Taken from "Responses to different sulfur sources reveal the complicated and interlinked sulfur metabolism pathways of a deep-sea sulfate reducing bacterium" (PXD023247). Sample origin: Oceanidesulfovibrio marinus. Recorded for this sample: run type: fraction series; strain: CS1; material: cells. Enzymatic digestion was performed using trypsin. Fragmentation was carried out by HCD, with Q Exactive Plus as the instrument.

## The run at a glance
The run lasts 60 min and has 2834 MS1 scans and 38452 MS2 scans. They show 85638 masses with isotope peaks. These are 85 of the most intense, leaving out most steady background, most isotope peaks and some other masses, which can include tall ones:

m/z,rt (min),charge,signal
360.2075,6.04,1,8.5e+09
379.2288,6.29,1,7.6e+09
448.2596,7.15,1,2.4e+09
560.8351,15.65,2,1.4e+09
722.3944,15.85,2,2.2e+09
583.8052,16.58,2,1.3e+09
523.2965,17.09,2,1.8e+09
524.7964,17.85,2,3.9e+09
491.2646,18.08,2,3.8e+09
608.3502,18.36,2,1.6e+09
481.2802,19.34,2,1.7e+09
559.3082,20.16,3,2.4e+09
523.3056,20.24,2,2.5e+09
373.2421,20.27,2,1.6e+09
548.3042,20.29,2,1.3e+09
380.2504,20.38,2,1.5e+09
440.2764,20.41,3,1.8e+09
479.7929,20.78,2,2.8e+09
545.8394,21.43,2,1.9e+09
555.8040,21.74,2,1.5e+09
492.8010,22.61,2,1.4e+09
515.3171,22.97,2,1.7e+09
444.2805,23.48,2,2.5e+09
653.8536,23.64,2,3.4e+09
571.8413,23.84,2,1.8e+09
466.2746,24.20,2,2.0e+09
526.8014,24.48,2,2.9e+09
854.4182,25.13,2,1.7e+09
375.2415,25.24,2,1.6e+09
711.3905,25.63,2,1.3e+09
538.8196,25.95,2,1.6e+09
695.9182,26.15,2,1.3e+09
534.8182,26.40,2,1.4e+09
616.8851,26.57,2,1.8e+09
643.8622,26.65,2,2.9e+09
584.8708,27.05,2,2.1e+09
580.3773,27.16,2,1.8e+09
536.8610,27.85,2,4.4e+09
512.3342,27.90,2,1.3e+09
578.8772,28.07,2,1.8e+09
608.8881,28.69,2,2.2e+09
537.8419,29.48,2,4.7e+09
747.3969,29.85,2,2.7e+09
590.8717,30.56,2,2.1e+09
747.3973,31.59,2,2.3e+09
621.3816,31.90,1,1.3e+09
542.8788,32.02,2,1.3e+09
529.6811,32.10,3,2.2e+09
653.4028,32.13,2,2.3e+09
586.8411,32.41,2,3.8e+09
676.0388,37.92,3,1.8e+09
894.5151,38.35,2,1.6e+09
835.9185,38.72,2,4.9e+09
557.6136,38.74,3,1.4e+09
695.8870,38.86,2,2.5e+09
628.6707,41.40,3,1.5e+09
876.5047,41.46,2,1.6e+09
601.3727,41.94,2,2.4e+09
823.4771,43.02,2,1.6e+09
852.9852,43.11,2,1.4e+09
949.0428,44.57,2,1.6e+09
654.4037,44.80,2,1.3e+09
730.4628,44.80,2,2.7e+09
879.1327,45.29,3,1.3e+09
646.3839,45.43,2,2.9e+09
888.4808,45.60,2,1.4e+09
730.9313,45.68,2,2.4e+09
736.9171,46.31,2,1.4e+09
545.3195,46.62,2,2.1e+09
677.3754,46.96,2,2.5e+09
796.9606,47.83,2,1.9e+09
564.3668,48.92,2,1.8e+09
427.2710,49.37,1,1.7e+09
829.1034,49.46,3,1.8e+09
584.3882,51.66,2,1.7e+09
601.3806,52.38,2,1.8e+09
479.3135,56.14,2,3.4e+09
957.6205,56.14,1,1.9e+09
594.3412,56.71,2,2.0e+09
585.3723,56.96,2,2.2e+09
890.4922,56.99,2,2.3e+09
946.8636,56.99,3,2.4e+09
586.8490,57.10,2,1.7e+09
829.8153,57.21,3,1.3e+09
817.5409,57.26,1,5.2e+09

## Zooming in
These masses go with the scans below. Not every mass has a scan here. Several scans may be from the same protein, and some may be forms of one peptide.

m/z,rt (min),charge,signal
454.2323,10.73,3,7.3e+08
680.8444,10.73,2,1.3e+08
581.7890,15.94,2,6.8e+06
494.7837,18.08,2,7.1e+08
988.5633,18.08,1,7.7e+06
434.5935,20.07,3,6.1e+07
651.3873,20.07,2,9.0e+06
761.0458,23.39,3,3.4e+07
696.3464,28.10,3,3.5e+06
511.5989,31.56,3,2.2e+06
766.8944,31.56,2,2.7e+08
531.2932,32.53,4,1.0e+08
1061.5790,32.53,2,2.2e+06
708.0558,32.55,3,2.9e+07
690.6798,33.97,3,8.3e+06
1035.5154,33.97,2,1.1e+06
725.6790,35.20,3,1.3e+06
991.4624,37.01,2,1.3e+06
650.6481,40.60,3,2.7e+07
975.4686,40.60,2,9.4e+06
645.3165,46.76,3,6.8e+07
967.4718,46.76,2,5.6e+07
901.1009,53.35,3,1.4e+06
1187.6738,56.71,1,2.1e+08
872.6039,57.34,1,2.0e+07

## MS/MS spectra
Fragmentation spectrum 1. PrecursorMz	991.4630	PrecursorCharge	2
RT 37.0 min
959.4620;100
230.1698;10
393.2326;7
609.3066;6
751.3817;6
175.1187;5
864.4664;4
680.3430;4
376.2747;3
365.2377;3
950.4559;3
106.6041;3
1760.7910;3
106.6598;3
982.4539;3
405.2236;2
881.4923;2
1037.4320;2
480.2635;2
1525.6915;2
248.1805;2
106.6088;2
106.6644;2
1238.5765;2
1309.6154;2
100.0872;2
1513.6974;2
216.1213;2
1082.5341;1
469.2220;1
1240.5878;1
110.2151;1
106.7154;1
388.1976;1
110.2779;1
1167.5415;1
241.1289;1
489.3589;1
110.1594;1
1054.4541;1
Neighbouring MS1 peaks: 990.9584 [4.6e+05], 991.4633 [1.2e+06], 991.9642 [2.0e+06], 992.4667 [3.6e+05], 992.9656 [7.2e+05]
Fragment ions: 175.1187 -> y1 +R; 469.2220 -> y3 +FM(ox); 393.2326 -> b1 +(tmt)-Y; 480.2635 -> b2 +S; 609.3066 -> b3 +E; 680.3430 -> b4 +A; 751.3817 -> b5 +A; 864.4664 -> b6 +I; 1082.5341 -> b7 +W(diox); 1513.6974 -> b12; 405.2236 -> y3-64; 1054.4541 -> y9-64; 1167.5415 -> y10-64; 1238.5765 -> y11-64; 1525.6915 -> y14-64; 1309.6154 -> b10-18; 365.2377 -> a1; 959.4620 -> prec-64^2+; 982.4539 -> prec-18^2+; 230.1698 -> intact tag
Likeliest peptide: (tmt)-YSEAAIW(diox)SASGEFM(ox)R [high]
Source protein: Catalase (E8L03_01040, A0ABX6NAH3)

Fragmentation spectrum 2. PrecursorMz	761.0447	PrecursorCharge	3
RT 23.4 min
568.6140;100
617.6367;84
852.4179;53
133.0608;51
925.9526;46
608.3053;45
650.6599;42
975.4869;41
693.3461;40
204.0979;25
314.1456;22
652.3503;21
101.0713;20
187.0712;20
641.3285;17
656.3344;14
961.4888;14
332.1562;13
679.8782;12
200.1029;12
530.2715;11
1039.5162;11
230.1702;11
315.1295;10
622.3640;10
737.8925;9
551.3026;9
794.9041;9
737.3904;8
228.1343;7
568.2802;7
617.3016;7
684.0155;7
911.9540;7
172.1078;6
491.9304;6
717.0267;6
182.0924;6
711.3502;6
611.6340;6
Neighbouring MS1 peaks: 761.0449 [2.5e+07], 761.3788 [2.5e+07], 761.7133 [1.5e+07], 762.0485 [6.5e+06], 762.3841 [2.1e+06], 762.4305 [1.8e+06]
Fragment ions: 133.0608 -> y1 +N; 204.0979 -> y2 +A; 332.1562 -> y3 +Q; 551.3026 -> b3 +(tmt)-SAY; 652.3503 -> b4 +T; 622.3640 -> b7^2+ +PHK(tmt); 679.8782 -> b8^2+ +D; 737.3904 -> b9^2+ +D; 794.9041 -> b10^2+ +D; 852.4179 -> b11^2+ +D; 925.9526 -> b12^2+ +F; 975.4869 -> b13^2+ +V; 1039.5162 -> b14^2+ +Q; 187.0712 -> y2-17; 314.1456 -> y3-18; 315.1295 -> y3-17; 101.0713 -> immonium Q; 230.1702 -> intact tag; 737.8925 -> b9^2+ iso1
Likeliest peptide: (tmt)-SAYTPHK(tmt)DDDDFVQAN [very high]
Source protein: Catalase (E8L03_01040, A0ABX6NAH3)

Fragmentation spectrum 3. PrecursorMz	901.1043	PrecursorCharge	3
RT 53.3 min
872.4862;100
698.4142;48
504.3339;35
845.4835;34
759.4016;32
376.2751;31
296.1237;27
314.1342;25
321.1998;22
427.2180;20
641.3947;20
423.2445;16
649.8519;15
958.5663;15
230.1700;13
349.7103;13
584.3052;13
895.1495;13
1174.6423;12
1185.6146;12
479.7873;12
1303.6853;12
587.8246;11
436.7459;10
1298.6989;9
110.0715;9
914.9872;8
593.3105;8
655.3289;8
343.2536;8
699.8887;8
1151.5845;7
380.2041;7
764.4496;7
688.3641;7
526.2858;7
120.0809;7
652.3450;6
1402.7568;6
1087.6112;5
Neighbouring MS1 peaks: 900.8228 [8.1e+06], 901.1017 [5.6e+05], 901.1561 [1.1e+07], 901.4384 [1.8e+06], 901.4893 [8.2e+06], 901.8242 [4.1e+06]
Fragment ions: 764.4496 -> y6; 1151.5845 -> y10; 120.0809 -> immonium F; 230.1700 -> intact tag
Likeliest peptide: (tmt)-FYTTEGNFDM(ox)VGNN(deam)TPVFFVR [very low] or (tmt)-FYTTEGNFDM(ox)VGNNTPVFFVR picked at isotope +1 [very low] or (tmt)-FYTTEGNFDM(ox)VGN(deam)NTPVFFVR [very low]
Source protein: Catalase (E8L03_01040, A0ABX6NAH3), if the peptide is right

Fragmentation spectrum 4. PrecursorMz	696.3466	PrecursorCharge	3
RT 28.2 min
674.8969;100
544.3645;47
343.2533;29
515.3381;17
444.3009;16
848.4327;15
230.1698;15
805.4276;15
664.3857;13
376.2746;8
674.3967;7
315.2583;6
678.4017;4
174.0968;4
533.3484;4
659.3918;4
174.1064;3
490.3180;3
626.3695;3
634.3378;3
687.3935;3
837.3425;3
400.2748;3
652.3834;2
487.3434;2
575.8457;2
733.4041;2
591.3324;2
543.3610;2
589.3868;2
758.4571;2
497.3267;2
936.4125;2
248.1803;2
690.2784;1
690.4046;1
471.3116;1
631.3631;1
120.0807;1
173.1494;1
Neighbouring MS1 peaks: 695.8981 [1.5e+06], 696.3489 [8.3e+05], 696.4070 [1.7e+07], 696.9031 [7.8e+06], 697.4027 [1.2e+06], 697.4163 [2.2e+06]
Fragment ions: 376.2746 -> y1 +K(tmt); 490.3180 -> y2 +N; 589.3868 -> y3 +V; 690.2784 -> b4; 837.3425 -> b5 +F; 936.4125 -> b6 +V; 120.0807 -> immonium F; 230.1698 -> intact tag
Likeliest peptide: (tmt)-DDDDFVQANTM(ox)VNK(tmt) picked at isotope +1 [high]
Source protein: Catalase (E8L03_01040, A0ABX6NAH3)

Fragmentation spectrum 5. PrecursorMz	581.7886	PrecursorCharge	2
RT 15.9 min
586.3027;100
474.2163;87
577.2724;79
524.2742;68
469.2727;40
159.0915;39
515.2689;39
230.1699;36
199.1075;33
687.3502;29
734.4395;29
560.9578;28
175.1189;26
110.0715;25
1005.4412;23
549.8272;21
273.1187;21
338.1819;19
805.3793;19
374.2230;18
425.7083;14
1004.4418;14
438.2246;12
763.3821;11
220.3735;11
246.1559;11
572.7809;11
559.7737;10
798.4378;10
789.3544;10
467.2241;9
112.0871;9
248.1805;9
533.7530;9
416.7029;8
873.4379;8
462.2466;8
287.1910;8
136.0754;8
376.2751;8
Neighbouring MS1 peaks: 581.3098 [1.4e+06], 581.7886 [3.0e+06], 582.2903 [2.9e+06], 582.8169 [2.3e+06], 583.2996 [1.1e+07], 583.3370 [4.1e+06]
Fragment ions: 577.2724 -> y4; 789.3544 -> y6 +PD; 287.1910 -> b1 +(tmt)-G; 374.2230 -> b2 +S; 586.3027 -> b4 +PD; 687.3502 -> b5 +T; 873.4379 -> b6 +W; 515.2689 -> b7^2+ +R; 273.1187 -> y2-17; 572.7809 -> prec-18^2+; 112.0871 -> immonium R-17; 159.0915 -> immonium W; 230.1699 -> intact tag
Likeliest peptide: (tmt)-GSPDTWRD [very high]
Source protein: Catalase (E8L03_01040, A0ABX6NAH3)

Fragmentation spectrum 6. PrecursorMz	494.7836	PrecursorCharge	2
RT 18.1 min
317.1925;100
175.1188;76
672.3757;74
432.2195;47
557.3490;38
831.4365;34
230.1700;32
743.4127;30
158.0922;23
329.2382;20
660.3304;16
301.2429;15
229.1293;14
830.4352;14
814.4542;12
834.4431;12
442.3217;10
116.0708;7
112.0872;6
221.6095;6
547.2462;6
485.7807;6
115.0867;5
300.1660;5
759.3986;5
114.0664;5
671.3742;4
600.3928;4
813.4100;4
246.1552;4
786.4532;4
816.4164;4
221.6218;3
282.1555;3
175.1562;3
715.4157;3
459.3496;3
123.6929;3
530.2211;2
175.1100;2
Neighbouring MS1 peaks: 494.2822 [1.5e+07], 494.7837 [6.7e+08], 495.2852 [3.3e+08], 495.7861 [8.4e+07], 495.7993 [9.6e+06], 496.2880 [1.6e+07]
Fragment ions: 175.1188 -> y1 +R; 246.1552 -> y2 +A; 317.1925 -> y3 +A; 432.2195 -> y4 +D; 547.2462 -> y5 +D; 660.3304 -> y6 +L; 329.2382 -> b1 +(tmt)-V; 442.3217 -> b2 +L; 557.3490 -> b3 +D; 672.3757 -> b4 +D; 743.4127 -> b5 +A; 814.4542 -> b6 +A; 158.0922 -> y1-17; 229.1293 -> y2-17; 300.1660 -> y3-17; 530.2211 -> y5-17; 301.2429 -> a1; 715.4157 -> a5; 786.4532 -> a6; 485.7807 -> prec-18^2+; 112.0872 -> immonium R-17; 230.1700 -> intact tag
Likeliest peptide: (tmt)-VLDDAAR [very high]
Source protein: Catalase (E8L03_01040, A0ABX6NAH3)

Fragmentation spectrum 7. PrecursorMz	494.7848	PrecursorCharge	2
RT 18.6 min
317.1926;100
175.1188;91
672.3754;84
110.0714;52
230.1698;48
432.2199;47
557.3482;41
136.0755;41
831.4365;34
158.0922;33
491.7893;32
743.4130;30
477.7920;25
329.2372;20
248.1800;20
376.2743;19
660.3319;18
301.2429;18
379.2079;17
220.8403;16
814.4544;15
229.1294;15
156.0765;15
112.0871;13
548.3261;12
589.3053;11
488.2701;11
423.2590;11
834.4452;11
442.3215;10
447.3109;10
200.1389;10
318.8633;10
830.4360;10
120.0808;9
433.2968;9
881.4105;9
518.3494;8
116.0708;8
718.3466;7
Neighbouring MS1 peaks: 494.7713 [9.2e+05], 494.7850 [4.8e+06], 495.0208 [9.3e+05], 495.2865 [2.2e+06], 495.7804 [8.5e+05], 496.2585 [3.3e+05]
Same precursor as scan 6. The peaks in common include scan 6's b3, b4, b5, b6, y1, y3, y4 and y6.
Fragment ions: 175.1188 -> y1 +R; 317.1926 -> y3 +AA; 432.2199 -> y4 +D; 660.3319 -> y6 +LD; 329.2372 -> b1 +(tmt)-V; 442.3215 -> b2 +L; 557.3482 -> b3 +D; 672.3754 -> b4 +D; 743.4130 -> b5 +A; 814.4544 -> b6 +A; 158.0922 -> y1-17; 229.1294 -> y2-17; 301.2429 -> a1; 112.0871 -> immonium R-17; 230.1698 -> intact tag
Likeliest peptide: (tmt)-VLDDAAR [very high]
Source protein: Catalase (E8L03_01040, A0ABX6NAH3)

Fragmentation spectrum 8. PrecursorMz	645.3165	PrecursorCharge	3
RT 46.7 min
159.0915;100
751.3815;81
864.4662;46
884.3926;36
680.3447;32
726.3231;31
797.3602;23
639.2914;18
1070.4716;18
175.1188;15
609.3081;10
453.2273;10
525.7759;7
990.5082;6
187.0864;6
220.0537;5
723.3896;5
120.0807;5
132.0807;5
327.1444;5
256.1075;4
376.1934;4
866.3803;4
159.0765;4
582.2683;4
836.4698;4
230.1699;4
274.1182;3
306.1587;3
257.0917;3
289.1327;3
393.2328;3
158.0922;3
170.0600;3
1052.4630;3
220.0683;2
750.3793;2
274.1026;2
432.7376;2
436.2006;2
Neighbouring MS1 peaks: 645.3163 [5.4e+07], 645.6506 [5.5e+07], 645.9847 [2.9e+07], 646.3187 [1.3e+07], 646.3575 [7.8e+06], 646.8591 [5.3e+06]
Relative to scan 1, the neutral mass is about 47.98 Da lighter. Shared peaks include that scan's b1, b3, b4, b5, b6 and y1.
Fragment ions: 175.1188 -> y1 +R; 306.1587 -> y2 +M; 453.2273 -> y3 +F; 582.2683 -> y4 +E; 639.2914 -> y5 +G; 726.3231 -> y6 +S; 797.3602 -> y7 +A; 884.3926 -> y8 +S; 1070.4716 -> y9 +W; 393.2328 -> b1 +(tmt)-Y; 609.3081 -> b3 +SE; 680.3447 -> b4 +A; 751.3815 -> b5 +A; 864.4662 -> b6 +I; 158.0922 -> y1-17; 289.1327 -> y2-17; 436.2006 -> y3-17; 866.3803 -> y8-18; 1052.4630 -> y9-18; 723.3896 -> a5; 836.4698 -> a6; 159.0765 -> internal-SA; 256.1075 -> internal-WS-18; 274.1026 -> internal-SGE; 274.1182 -> internal-WS; 120.0807 -> immonium F; 159.0915 -> immonium W; 230.1699 -> intact tag
Likeliest peptide: (tmt)-YSEAAIWSASGEFMR [very high]
Source protein: Catalase (E8L03_01040, A0ABX6NAH3)

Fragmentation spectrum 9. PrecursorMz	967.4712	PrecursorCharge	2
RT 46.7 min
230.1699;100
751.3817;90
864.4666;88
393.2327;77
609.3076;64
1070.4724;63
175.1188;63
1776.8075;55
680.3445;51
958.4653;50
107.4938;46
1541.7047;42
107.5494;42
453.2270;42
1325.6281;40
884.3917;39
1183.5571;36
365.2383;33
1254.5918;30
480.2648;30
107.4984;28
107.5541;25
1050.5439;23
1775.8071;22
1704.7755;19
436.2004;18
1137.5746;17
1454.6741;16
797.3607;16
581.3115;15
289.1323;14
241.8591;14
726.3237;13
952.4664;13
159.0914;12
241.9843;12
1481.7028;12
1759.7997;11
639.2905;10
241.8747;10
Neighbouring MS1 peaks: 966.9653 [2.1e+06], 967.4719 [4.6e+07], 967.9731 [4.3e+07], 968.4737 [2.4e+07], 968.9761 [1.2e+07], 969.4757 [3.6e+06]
Same neutral mass as scan 8, in a different charge state and at about the same time. Shared peaks include scan 8's b6, y1, y3, y5, y6, y7, y8 and y9.
Fragment ions: 175.1188 -> y1 +R; 453.2270 -> y3 +FM; 639.2905 -> y5 +GE; 726.3237 -> y6 +S; 797.3607 -> y7 +A; 884.3917 -> y8 +S; 1070.4724 -> y9 +W; 1183.5571 -> y10 +I; 1254.5918 -> y11 +A; 1325.6281 -> y12 +A; 1454.6741 -> y13 +E; 1541.7047 -> y14 +S; 393.2327 -> b1 +(tmt)-Y; 480.2648 -> b2 +S; 609.3076 -> b3 +E; 680.3445 -> b4 +A; 751.3817 -> b5 +A; 864.4666 -> b6 +I; 1050.5439 -> b7 +W; 1137.5746 -> b8 +S; 1481.7028 -> b12; 289.1323 -> y2-17; 436.2004 -> y3-17; 365.2383 -> a1; 581.3115 -> a3; 958.4653 -> prec-18^2+; 159.0914 -> immonium W; 230.1699 -> intact tag
Likeliest peptide: (tmt)-YSEAAIWSASGEFMR [very high]
Source protein: Catalase (E8L03_01040, A0ABX6NAH3)

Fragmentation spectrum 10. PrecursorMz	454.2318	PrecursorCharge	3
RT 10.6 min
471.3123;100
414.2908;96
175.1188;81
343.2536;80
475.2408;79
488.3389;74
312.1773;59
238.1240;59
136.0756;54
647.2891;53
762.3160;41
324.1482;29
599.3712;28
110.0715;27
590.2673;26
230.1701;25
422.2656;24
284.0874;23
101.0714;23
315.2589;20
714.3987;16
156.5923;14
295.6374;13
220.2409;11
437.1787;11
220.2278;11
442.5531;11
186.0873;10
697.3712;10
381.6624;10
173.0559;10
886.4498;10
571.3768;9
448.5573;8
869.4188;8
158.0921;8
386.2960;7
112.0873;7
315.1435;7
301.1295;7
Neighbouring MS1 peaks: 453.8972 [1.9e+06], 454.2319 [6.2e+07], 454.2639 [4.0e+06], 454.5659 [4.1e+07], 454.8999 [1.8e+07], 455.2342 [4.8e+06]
Fragment ions: 175.1188 -> y1 +R; 312.1773 -> y2 +H; 156.5923 -> y2^2+; 475.2408 -> y3 +Y; 238.1240 -> y3^2+; 590.2673 -> y4 +D; 295.6374 -> y4^2+; 647.2891 -> y5 +G; 324.1482 -> y5^2+; 762.3160 -> y6 +D; 381.6624 -> y6^2+; 343.2536 -> b1 +(tmt)-I; 414.2908 -> b2 +A; 471.3123 -> b3 +G; 599.3712 -> b4 +Q; 714.3987 -> b5 +D; 886.4498 -> b7 +GD; 158.0921 -> y1-17; 315.1435 -> y5-18^2+; 437.1787 -> y7-17^2+; 697.3712 -> b5-17; 869.4188 -> b7-17; 315.2589 -> a1; 386.2960 -> a2; 571.3768 -> a4; 448.5573 -> prec-17^3+; 173.0559 -> internal-DG; 186.0873 -> internal-GQ; 301.1295 -> internal-YH; 101.0714 -> immonium Q; 110.0715 -> immonium H; 112.0873 -> immonium R-17; 136.0756 -> immonium Y; 230.1701 -> intact tag
Likeliest peptide: (tmt)-IAGQDGDYHR [very high]
Source protein: Catalase (E8L03_01040, A0ABX6NAH3)

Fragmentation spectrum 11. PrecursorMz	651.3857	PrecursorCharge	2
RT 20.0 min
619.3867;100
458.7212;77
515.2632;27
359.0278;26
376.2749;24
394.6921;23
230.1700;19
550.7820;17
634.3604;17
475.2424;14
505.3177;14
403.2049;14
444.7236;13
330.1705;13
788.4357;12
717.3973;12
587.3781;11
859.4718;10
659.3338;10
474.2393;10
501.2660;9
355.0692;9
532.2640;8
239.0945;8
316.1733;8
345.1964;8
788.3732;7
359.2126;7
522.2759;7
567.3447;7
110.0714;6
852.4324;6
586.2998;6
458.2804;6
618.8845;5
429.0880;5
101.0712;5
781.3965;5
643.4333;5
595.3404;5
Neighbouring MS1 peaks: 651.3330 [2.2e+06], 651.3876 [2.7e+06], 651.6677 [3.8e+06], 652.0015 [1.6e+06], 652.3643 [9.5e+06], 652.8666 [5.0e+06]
Fragment ions: 376.2749 -> y1 +K(tmt); 345.1964 -> b1 +(tmt)-D; 458.2804 -> b2 +L; 595.3404 -> b3 +H; 643.4333 -> y4-64; 567.3447 -> a3; 619.3867 -> prec-64^2+; 110.0714 -> immonium H; 230.1700 -> intact tag
Likeliest peptide: (tmt)-DLHM(ox)AIK(tmt) [high]
Source protein: Catalase (E8L03_01040, A0ABX6NAH3)
Likely co-fragmented peptide: (tmt)-EYHEQLAAM(ox)EEK(tmt) (3+), giving 505.3177 -> y2; 522.2759 -> b2; 634.3604 -> y3; 659.3338 -> b3; 781.3965 -> y4; 788.3732 -> b4; 852.4324 -> y5

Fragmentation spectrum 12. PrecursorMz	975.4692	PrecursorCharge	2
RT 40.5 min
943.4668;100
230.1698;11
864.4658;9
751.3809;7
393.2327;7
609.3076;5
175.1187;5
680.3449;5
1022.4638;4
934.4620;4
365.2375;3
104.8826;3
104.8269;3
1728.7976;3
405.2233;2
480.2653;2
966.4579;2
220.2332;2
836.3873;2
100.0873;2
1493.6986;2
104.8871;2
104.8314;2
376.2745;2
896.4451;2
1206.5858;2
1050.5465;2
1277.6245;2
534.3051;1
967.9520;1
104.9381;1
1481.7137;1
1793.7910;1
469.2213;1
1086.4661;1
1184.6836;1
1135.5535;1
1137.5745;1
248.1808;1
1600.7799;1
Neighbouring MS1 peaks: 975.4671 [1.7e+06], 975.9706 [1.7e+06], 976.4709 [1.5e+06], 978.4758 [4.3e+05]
Compared with scan 9, this peptide measures about 16.00 Da heavier. Shared peaks include that scan's b3, b4, b5, b6, b7, b8, b12 and y1. Moved by the same mass: scan 9's y3 to 469.2213, y9 to 1086.4661.
Fragment ions: 175.1187 -> y1 +R; 469.2213 -> y3 +FM(ox); 1086.4661 -> y9; 393.2327 -> b1 +(tmt)-Y; 480.2653 -> b2 +S; 609.3076 -> b3 +E; 680.3449 -> b4 +A; 751.3809 -> b5 +A; 864.4658 -> b6 +I; 1050.5465 -> b7 +W; 1137.5745 -> b8 +S; 1481.7137 -> b12; 405.2233 -> y3-64; 836.3873 -> y8-64; 1022.4638 -> y9-64; 1135.5535 -> y10-64; 1206.5858 -> y11-64; 1493.6986 -> y14-64; 1277.6245 -> b10-18; 365.2375 -> a1; 943.4668 -> prec-64^2+; 966.4579 -> prec-18^2+; 230.1698 -> intact tag
Likeliest peptide: (tmt)-YSEAAIWSASGEFM(ox)R [very high]
Source protein: Catalase (E8L03_01040, A0ABX6NAH3)

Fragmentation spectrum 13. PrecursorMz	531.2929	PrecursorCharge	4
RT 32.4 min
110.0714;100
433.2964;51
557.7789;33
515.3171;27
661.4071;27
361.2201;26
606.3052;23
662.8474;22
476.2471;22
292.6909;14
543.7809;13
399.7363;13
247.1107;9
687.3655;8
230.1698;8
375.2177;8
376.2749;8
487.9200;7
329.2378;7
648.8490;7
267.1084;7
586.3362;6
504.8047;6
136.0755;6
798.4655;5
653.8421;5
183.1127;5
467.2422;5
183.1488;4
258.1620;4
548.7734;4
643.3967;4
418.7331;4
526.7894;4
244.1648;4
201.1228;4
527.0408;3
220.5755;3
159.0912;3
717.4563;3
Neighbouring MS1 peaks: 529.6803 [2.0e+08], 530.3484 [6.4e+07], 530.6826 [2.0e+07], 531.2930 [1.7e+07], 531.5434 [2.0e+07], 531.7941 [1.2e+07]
Fragment ions: 376.2749 -> y1 +K(tmt); 433.2964 -> y2 +G; 661.4071 -> y4 +EV; 798.4655 -> y5 +H; 399.7363 -> y5^2+; 504.8047 -> y7^2+ +PL; 586.3362 -> y8^2+ +Y; 687.3655 -> y10^2+ +SD; 329.2378 -> b1 +(tmt)-V; 515.3171 -> b2 +W; 375.2177 -> b4^2+ +PH; 418.7331 -> b5^2+ +S; 476.2471 -> b6^2+ +D; 557.7789 -> b7^2+ +Y; 606.3052 -> b8^2+ +P; 662.8474 -> b9^2+ +L; 487.9200 -> b10^3+ +H; 643.3967 -> y4-18; 467.2422 -> b6-18^2+; 548.7734 -> b7-18^2+; 653.8421 -> b9-18^2+; 526.7894 -> prec-18^4+; 267.1084 -> internal-HE; 110.0714 -> immonium H; 136.0755 -> immonium Y; 159.0912 -> immonium W; 230.1698 -> intact tag; 527.0408 -> prec-18^4+ iso1
Likeliest peptide: (tmt)-VWPHSDYPLHEVGK(tmt) [very high]
Source protein: Catalase (E8L03_01040, A0ABX6NAH3)

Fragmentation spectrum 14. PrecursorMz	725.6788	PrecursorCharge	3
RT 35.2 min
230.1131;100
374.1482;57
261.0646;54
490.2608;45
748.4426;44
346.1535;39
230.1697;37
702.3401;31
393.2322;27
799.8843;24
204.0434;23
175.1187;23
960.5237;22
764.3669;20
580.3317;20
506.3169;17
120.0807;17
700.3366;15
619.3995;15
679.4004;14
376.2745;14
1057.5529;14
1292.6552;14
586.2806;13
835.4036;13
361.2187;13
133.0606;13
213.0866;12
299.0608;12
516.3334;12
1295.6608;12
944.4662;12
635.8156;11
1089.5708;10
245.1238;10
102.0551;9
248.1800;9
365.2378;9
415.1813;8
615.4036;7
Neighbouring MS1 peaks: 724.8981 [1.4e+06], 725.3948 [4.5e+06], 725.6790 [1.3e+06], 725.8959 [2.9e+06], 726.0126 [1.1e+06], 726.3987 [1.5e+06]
Fragment ions: 133.0606 -> y1 +N; 230.1131 -> y2 +P; 586.2806 -> b8^2+; 635.8156 -> b9^2+ +V; 700.3366 -> b10^2+ +E; 764.3669 -> b11^2+ +Q; 799.8843 -> b12^2+ +A; 835.4036 -> b13^2+ +A; 213.0866 -> y2-17; 102.0551 -> immonium E; 120.0807 -> immonium F; 230.1697 -> intact tag
Likeliest peptide: (tmt)-NPTDFHTEVEQAAFEPN [very high]
Source protein: Catalase (E8L03_01040, A0ABX6NAH3)

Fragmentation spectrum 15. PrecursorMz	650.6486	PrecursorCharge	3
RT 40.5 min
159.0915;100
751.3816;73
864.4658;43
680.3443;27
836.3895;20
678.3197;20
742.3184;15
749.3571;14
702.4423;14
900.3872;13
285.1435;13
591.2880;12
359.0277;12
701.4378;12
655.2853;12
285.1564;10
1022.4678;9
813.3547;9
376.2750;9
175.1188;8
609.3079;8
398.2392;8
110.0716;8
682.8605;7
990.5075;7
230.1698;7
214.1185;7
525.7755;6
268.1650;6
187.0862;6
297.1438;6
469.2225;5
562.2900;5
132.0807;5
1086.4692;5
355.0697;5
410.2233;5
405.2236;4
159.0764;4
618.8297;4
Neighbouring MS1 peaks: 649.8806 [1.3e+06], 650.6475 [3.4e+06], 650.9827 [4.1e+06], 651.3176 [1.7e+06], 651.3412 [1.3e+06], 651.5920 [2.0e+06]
The same neutral mass as scan 12, in a different charge state and at about the same time. The peaks in common include that scan's b3, b4, b5, b6, y1, y3 and y9.
Fragment ions: 175.1188 -> y1 +R; 469.2225 -> y3 +FM(ox); 655.2853 -> y5 +GE; 742.3184 -> y6 +S; 813.3547 -> y7 +A; 900.3872 -> y8 +S; 1086.4692 -> y9 +W; 609.3079 -> b3 +(tmt)-YSE; 680.3443 -> b4 +A; 751.3816 -> b5 +A; 864.4658 -> b6 +I; 405.2236 -> y3-64; 591.2880 -> y5-64; 678.3197 -> y6-64; 749.3571 -> y7-64; 836.3895 -> y8-64; 1022.4678 -> y9-64; 159.0764 -> internal-SA; 159.0915 -> immonium W; 230.1698 -> intact tag
Likeliest peptide: (tmt)-YSEAAIWSASGEFM(ox)R [very high]
Source protein: Catalase (E8L03_01040, A0ABX6NAH3)

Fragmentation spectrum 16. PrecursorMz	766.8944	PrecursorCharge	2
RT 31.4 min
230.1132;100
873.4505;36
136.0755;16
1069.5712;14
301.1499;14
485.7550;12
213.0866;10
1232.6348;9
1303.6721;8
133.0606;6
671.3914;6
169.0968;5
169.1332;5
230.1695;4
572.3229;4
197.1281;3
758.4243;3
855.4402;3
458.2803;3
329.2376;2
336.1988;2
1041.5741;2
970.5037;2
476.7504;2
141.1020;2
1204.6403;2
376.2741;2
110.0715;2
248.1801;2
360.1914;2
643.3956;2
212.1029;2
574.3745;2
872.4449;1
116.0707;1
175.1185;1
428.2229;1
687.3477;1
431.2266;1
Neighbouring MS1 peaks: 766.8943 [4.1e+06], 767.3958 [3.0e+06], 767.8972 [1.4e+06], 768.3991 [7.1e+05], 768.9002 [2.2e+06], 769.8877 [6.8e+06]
Fragment ions: 133.0606 -> y1 +N; 230.1132 -> y2 +P; 301.1499 -> y3 +A; 329.2376 -> b1 +(tmt)-V; 458.2803 -> b2 +E; 572.3229 -> b3 +N; 671.3914 -> b4 +V; 758.4243 -> b5 +S; 873.4505 -> b6 +D; 970.5037 -> b7 +P; 1069.5712 -> b8 +V; 1232.6348 -> b9 +Y; 1303.6721 -> b10 +A; 212.1029 -> y2-18; 213.0866 -> y2-17; 855.4402 -> b6-18; 643.3956 -> a4; 1041.5741 -> a8; 1204.6403 -> a9; 141.1020 -> internal-AP-28; 169.0968 -> internal-AP; 169.1332 -> internal-PV-28; 197.1281 -> internal-PV; 360.1914 -> internal-PVY; 431.2266 -> internal-PVYA; 136.0755 -> immonium Y; 230.1695 -> intact tag
Likeliest peptide: (tmt)-VENVSDPVYAPN [very high]
Source protein: Catalase (E8L03_01040, A0ABX6NAH3)

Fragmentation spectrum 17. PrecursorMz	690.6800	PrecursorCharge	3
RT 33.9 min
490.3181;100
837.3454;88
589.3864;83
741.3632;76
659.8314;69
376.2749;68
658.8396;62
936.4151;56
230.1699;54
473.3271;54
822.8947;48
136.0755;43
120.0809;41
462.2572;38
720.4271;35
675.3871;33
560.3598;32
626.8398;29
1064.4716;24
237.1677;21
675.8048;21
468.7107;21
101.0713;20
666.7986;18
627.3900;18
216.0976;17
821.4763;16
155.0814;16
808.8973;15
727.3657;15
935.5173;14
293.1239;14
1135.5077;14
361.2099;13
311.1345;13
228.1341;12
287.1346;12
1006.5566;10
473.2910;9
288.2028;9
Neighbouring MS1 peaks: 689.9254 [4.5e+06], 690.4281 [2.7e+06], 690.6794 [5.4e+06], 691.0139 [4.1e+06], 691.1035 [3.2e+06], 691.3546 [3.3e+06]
Fragment ions: 376.2749 -> y1 +K(tmt); 490.3181 -> y2 +N; 589.3864 -> y3 +V; 720.4271 -> y4 +M; 821.4763 -> y5 +T; 935.5173 -> y6 +N; 1006.5566 -> y7 +A; 837.3454 -> b5; 936.4151 -> b6 +V; 1064.4716 -> b7 +Q; 1135.5077 -> b8 +A; 473.2910 -> y2-17; 216.0976 -> internal-NT; 228.1341 -> internal-VQ; 287.1346 -> internal-ANT; 101.0713 -> immonium Q; 120.0809 -> immonium F; 230.1699 -> intact tag
Likeliest peptide: (tmt)-DDDDFVQANTMVNK(tmt) [very high]
Source protein: Catalase (E8L03_01040, A0ABX6NAH3)

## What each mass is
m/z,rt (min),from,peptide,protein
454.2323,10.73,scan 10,(tmt)-IAGQDGDYHR,Catalase (A0ABX6NAH3)
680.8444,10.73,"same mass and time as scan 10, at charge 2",(tmt)-IAGQDGDYHR,Catalase (A0ABX6NAH3)
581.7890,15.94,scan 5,(tmt)-GSPDTWRD,Catalase (A0ABX6NAH3)
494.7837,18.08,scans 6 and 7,(tmt)-VLDDAAR,Catalase (A0ABX6NAH3)
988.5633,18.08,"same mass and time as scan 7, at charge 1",(tmt)-VLDDAAR,Catalase (A0ABX6NAH3)
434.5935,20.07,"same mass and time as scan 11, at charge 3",(tmt)-DLHM(ox)AIK(tmt),Catalase (A0ABX6NAH3)
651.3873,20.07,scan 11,(tmt)-DLHM(ox)AIK(tmt),Catalase (A0ABX6NAH3)
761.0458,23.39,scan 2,(tmt)-SAYTPHK(tmt)DDDDFVQAN,Catalase (A0ABX6NAH3)
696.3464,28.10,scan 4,(tmt)-DDDDFVQANTM(ox)VNK(tmt) picked at isotope +1,Catalase (A0ABX6NAH3)
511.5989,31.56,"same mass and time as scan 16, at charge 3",(tmt)-VENVSDPVYAPN,Catalase (A0ABX6NAH3)
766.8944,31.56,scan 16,(tmt)-VENVSDPVYAPN,Catalase (A0ABX6NAH3)
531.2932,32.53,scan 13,(tmt)-VWPHSDYPLHEVGK(tmt),Catalase (A0ABX6NAH3)
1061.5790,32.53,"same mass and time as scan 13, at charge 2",(tmt)-VWPHSDYPLHEVGK(tmt),Catalase (A0ABX6NAH3)
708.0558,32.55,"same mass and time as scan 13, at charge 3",(tmt)-VWPHSDYPLHEVGK(tmt),Catalase (A0ABX6NAH3)
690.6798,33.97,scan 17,(tmt)-DDDDFVQANTMVNK(tmt),Catalase (A0ABX6NAH3)
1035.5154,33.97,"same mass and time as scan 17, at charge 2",(tmt)-DDDDFVQANTMVNK(tmt),Catalase (A0ABX6NAH3)
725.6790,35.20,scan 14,(tmt)-NPTDFHTEVEQAAFEPN,Catalase (A0ABX6NAH3)
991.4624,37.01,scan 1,(tmt)-YSEAAIW(diox)SASGEFM(ox)R,Catalase (A0ABX6NAH3)
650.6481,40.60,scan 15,(tmt)-YSEAAIWSASGEFM(ox)R,Catalase (A0ABX6NAH3)
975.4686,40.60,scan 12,(tmt)-YSEAAIWSASGEFM(ox)R,Catalase (A0ABX6NAH3)
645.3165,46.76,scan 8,(tmt)-YSEAAIWSASGEFMR,Catalase (A0ABX6NAH3)
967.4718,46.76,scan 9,(tmt)-YSEAAIWSASGEFMR,Catalase (A0ABX6NAH3)
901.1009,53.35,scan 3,(tmt)-FYTTEGNFDM(ox)VGNN(deam)TPVFFVR (only a guess),"Catalase (A0ABX6NAH3), if the peptide is right"
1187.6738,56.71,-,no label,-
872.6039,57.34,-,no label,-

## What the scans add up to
- Scans 1, 2, 4, 5, 6, 7, 8, 9, 10, 11, 12, 13, 14, 15, 16 and 17: 10 peptides of Catalase (E8L03_01040, A0ABX6NAH3). These scans cover residues 101-108, 233-242, 244-250, 282-295, 301-317, 373-384 and 396-438 of its 483 residues. Scan 3 may belong here too.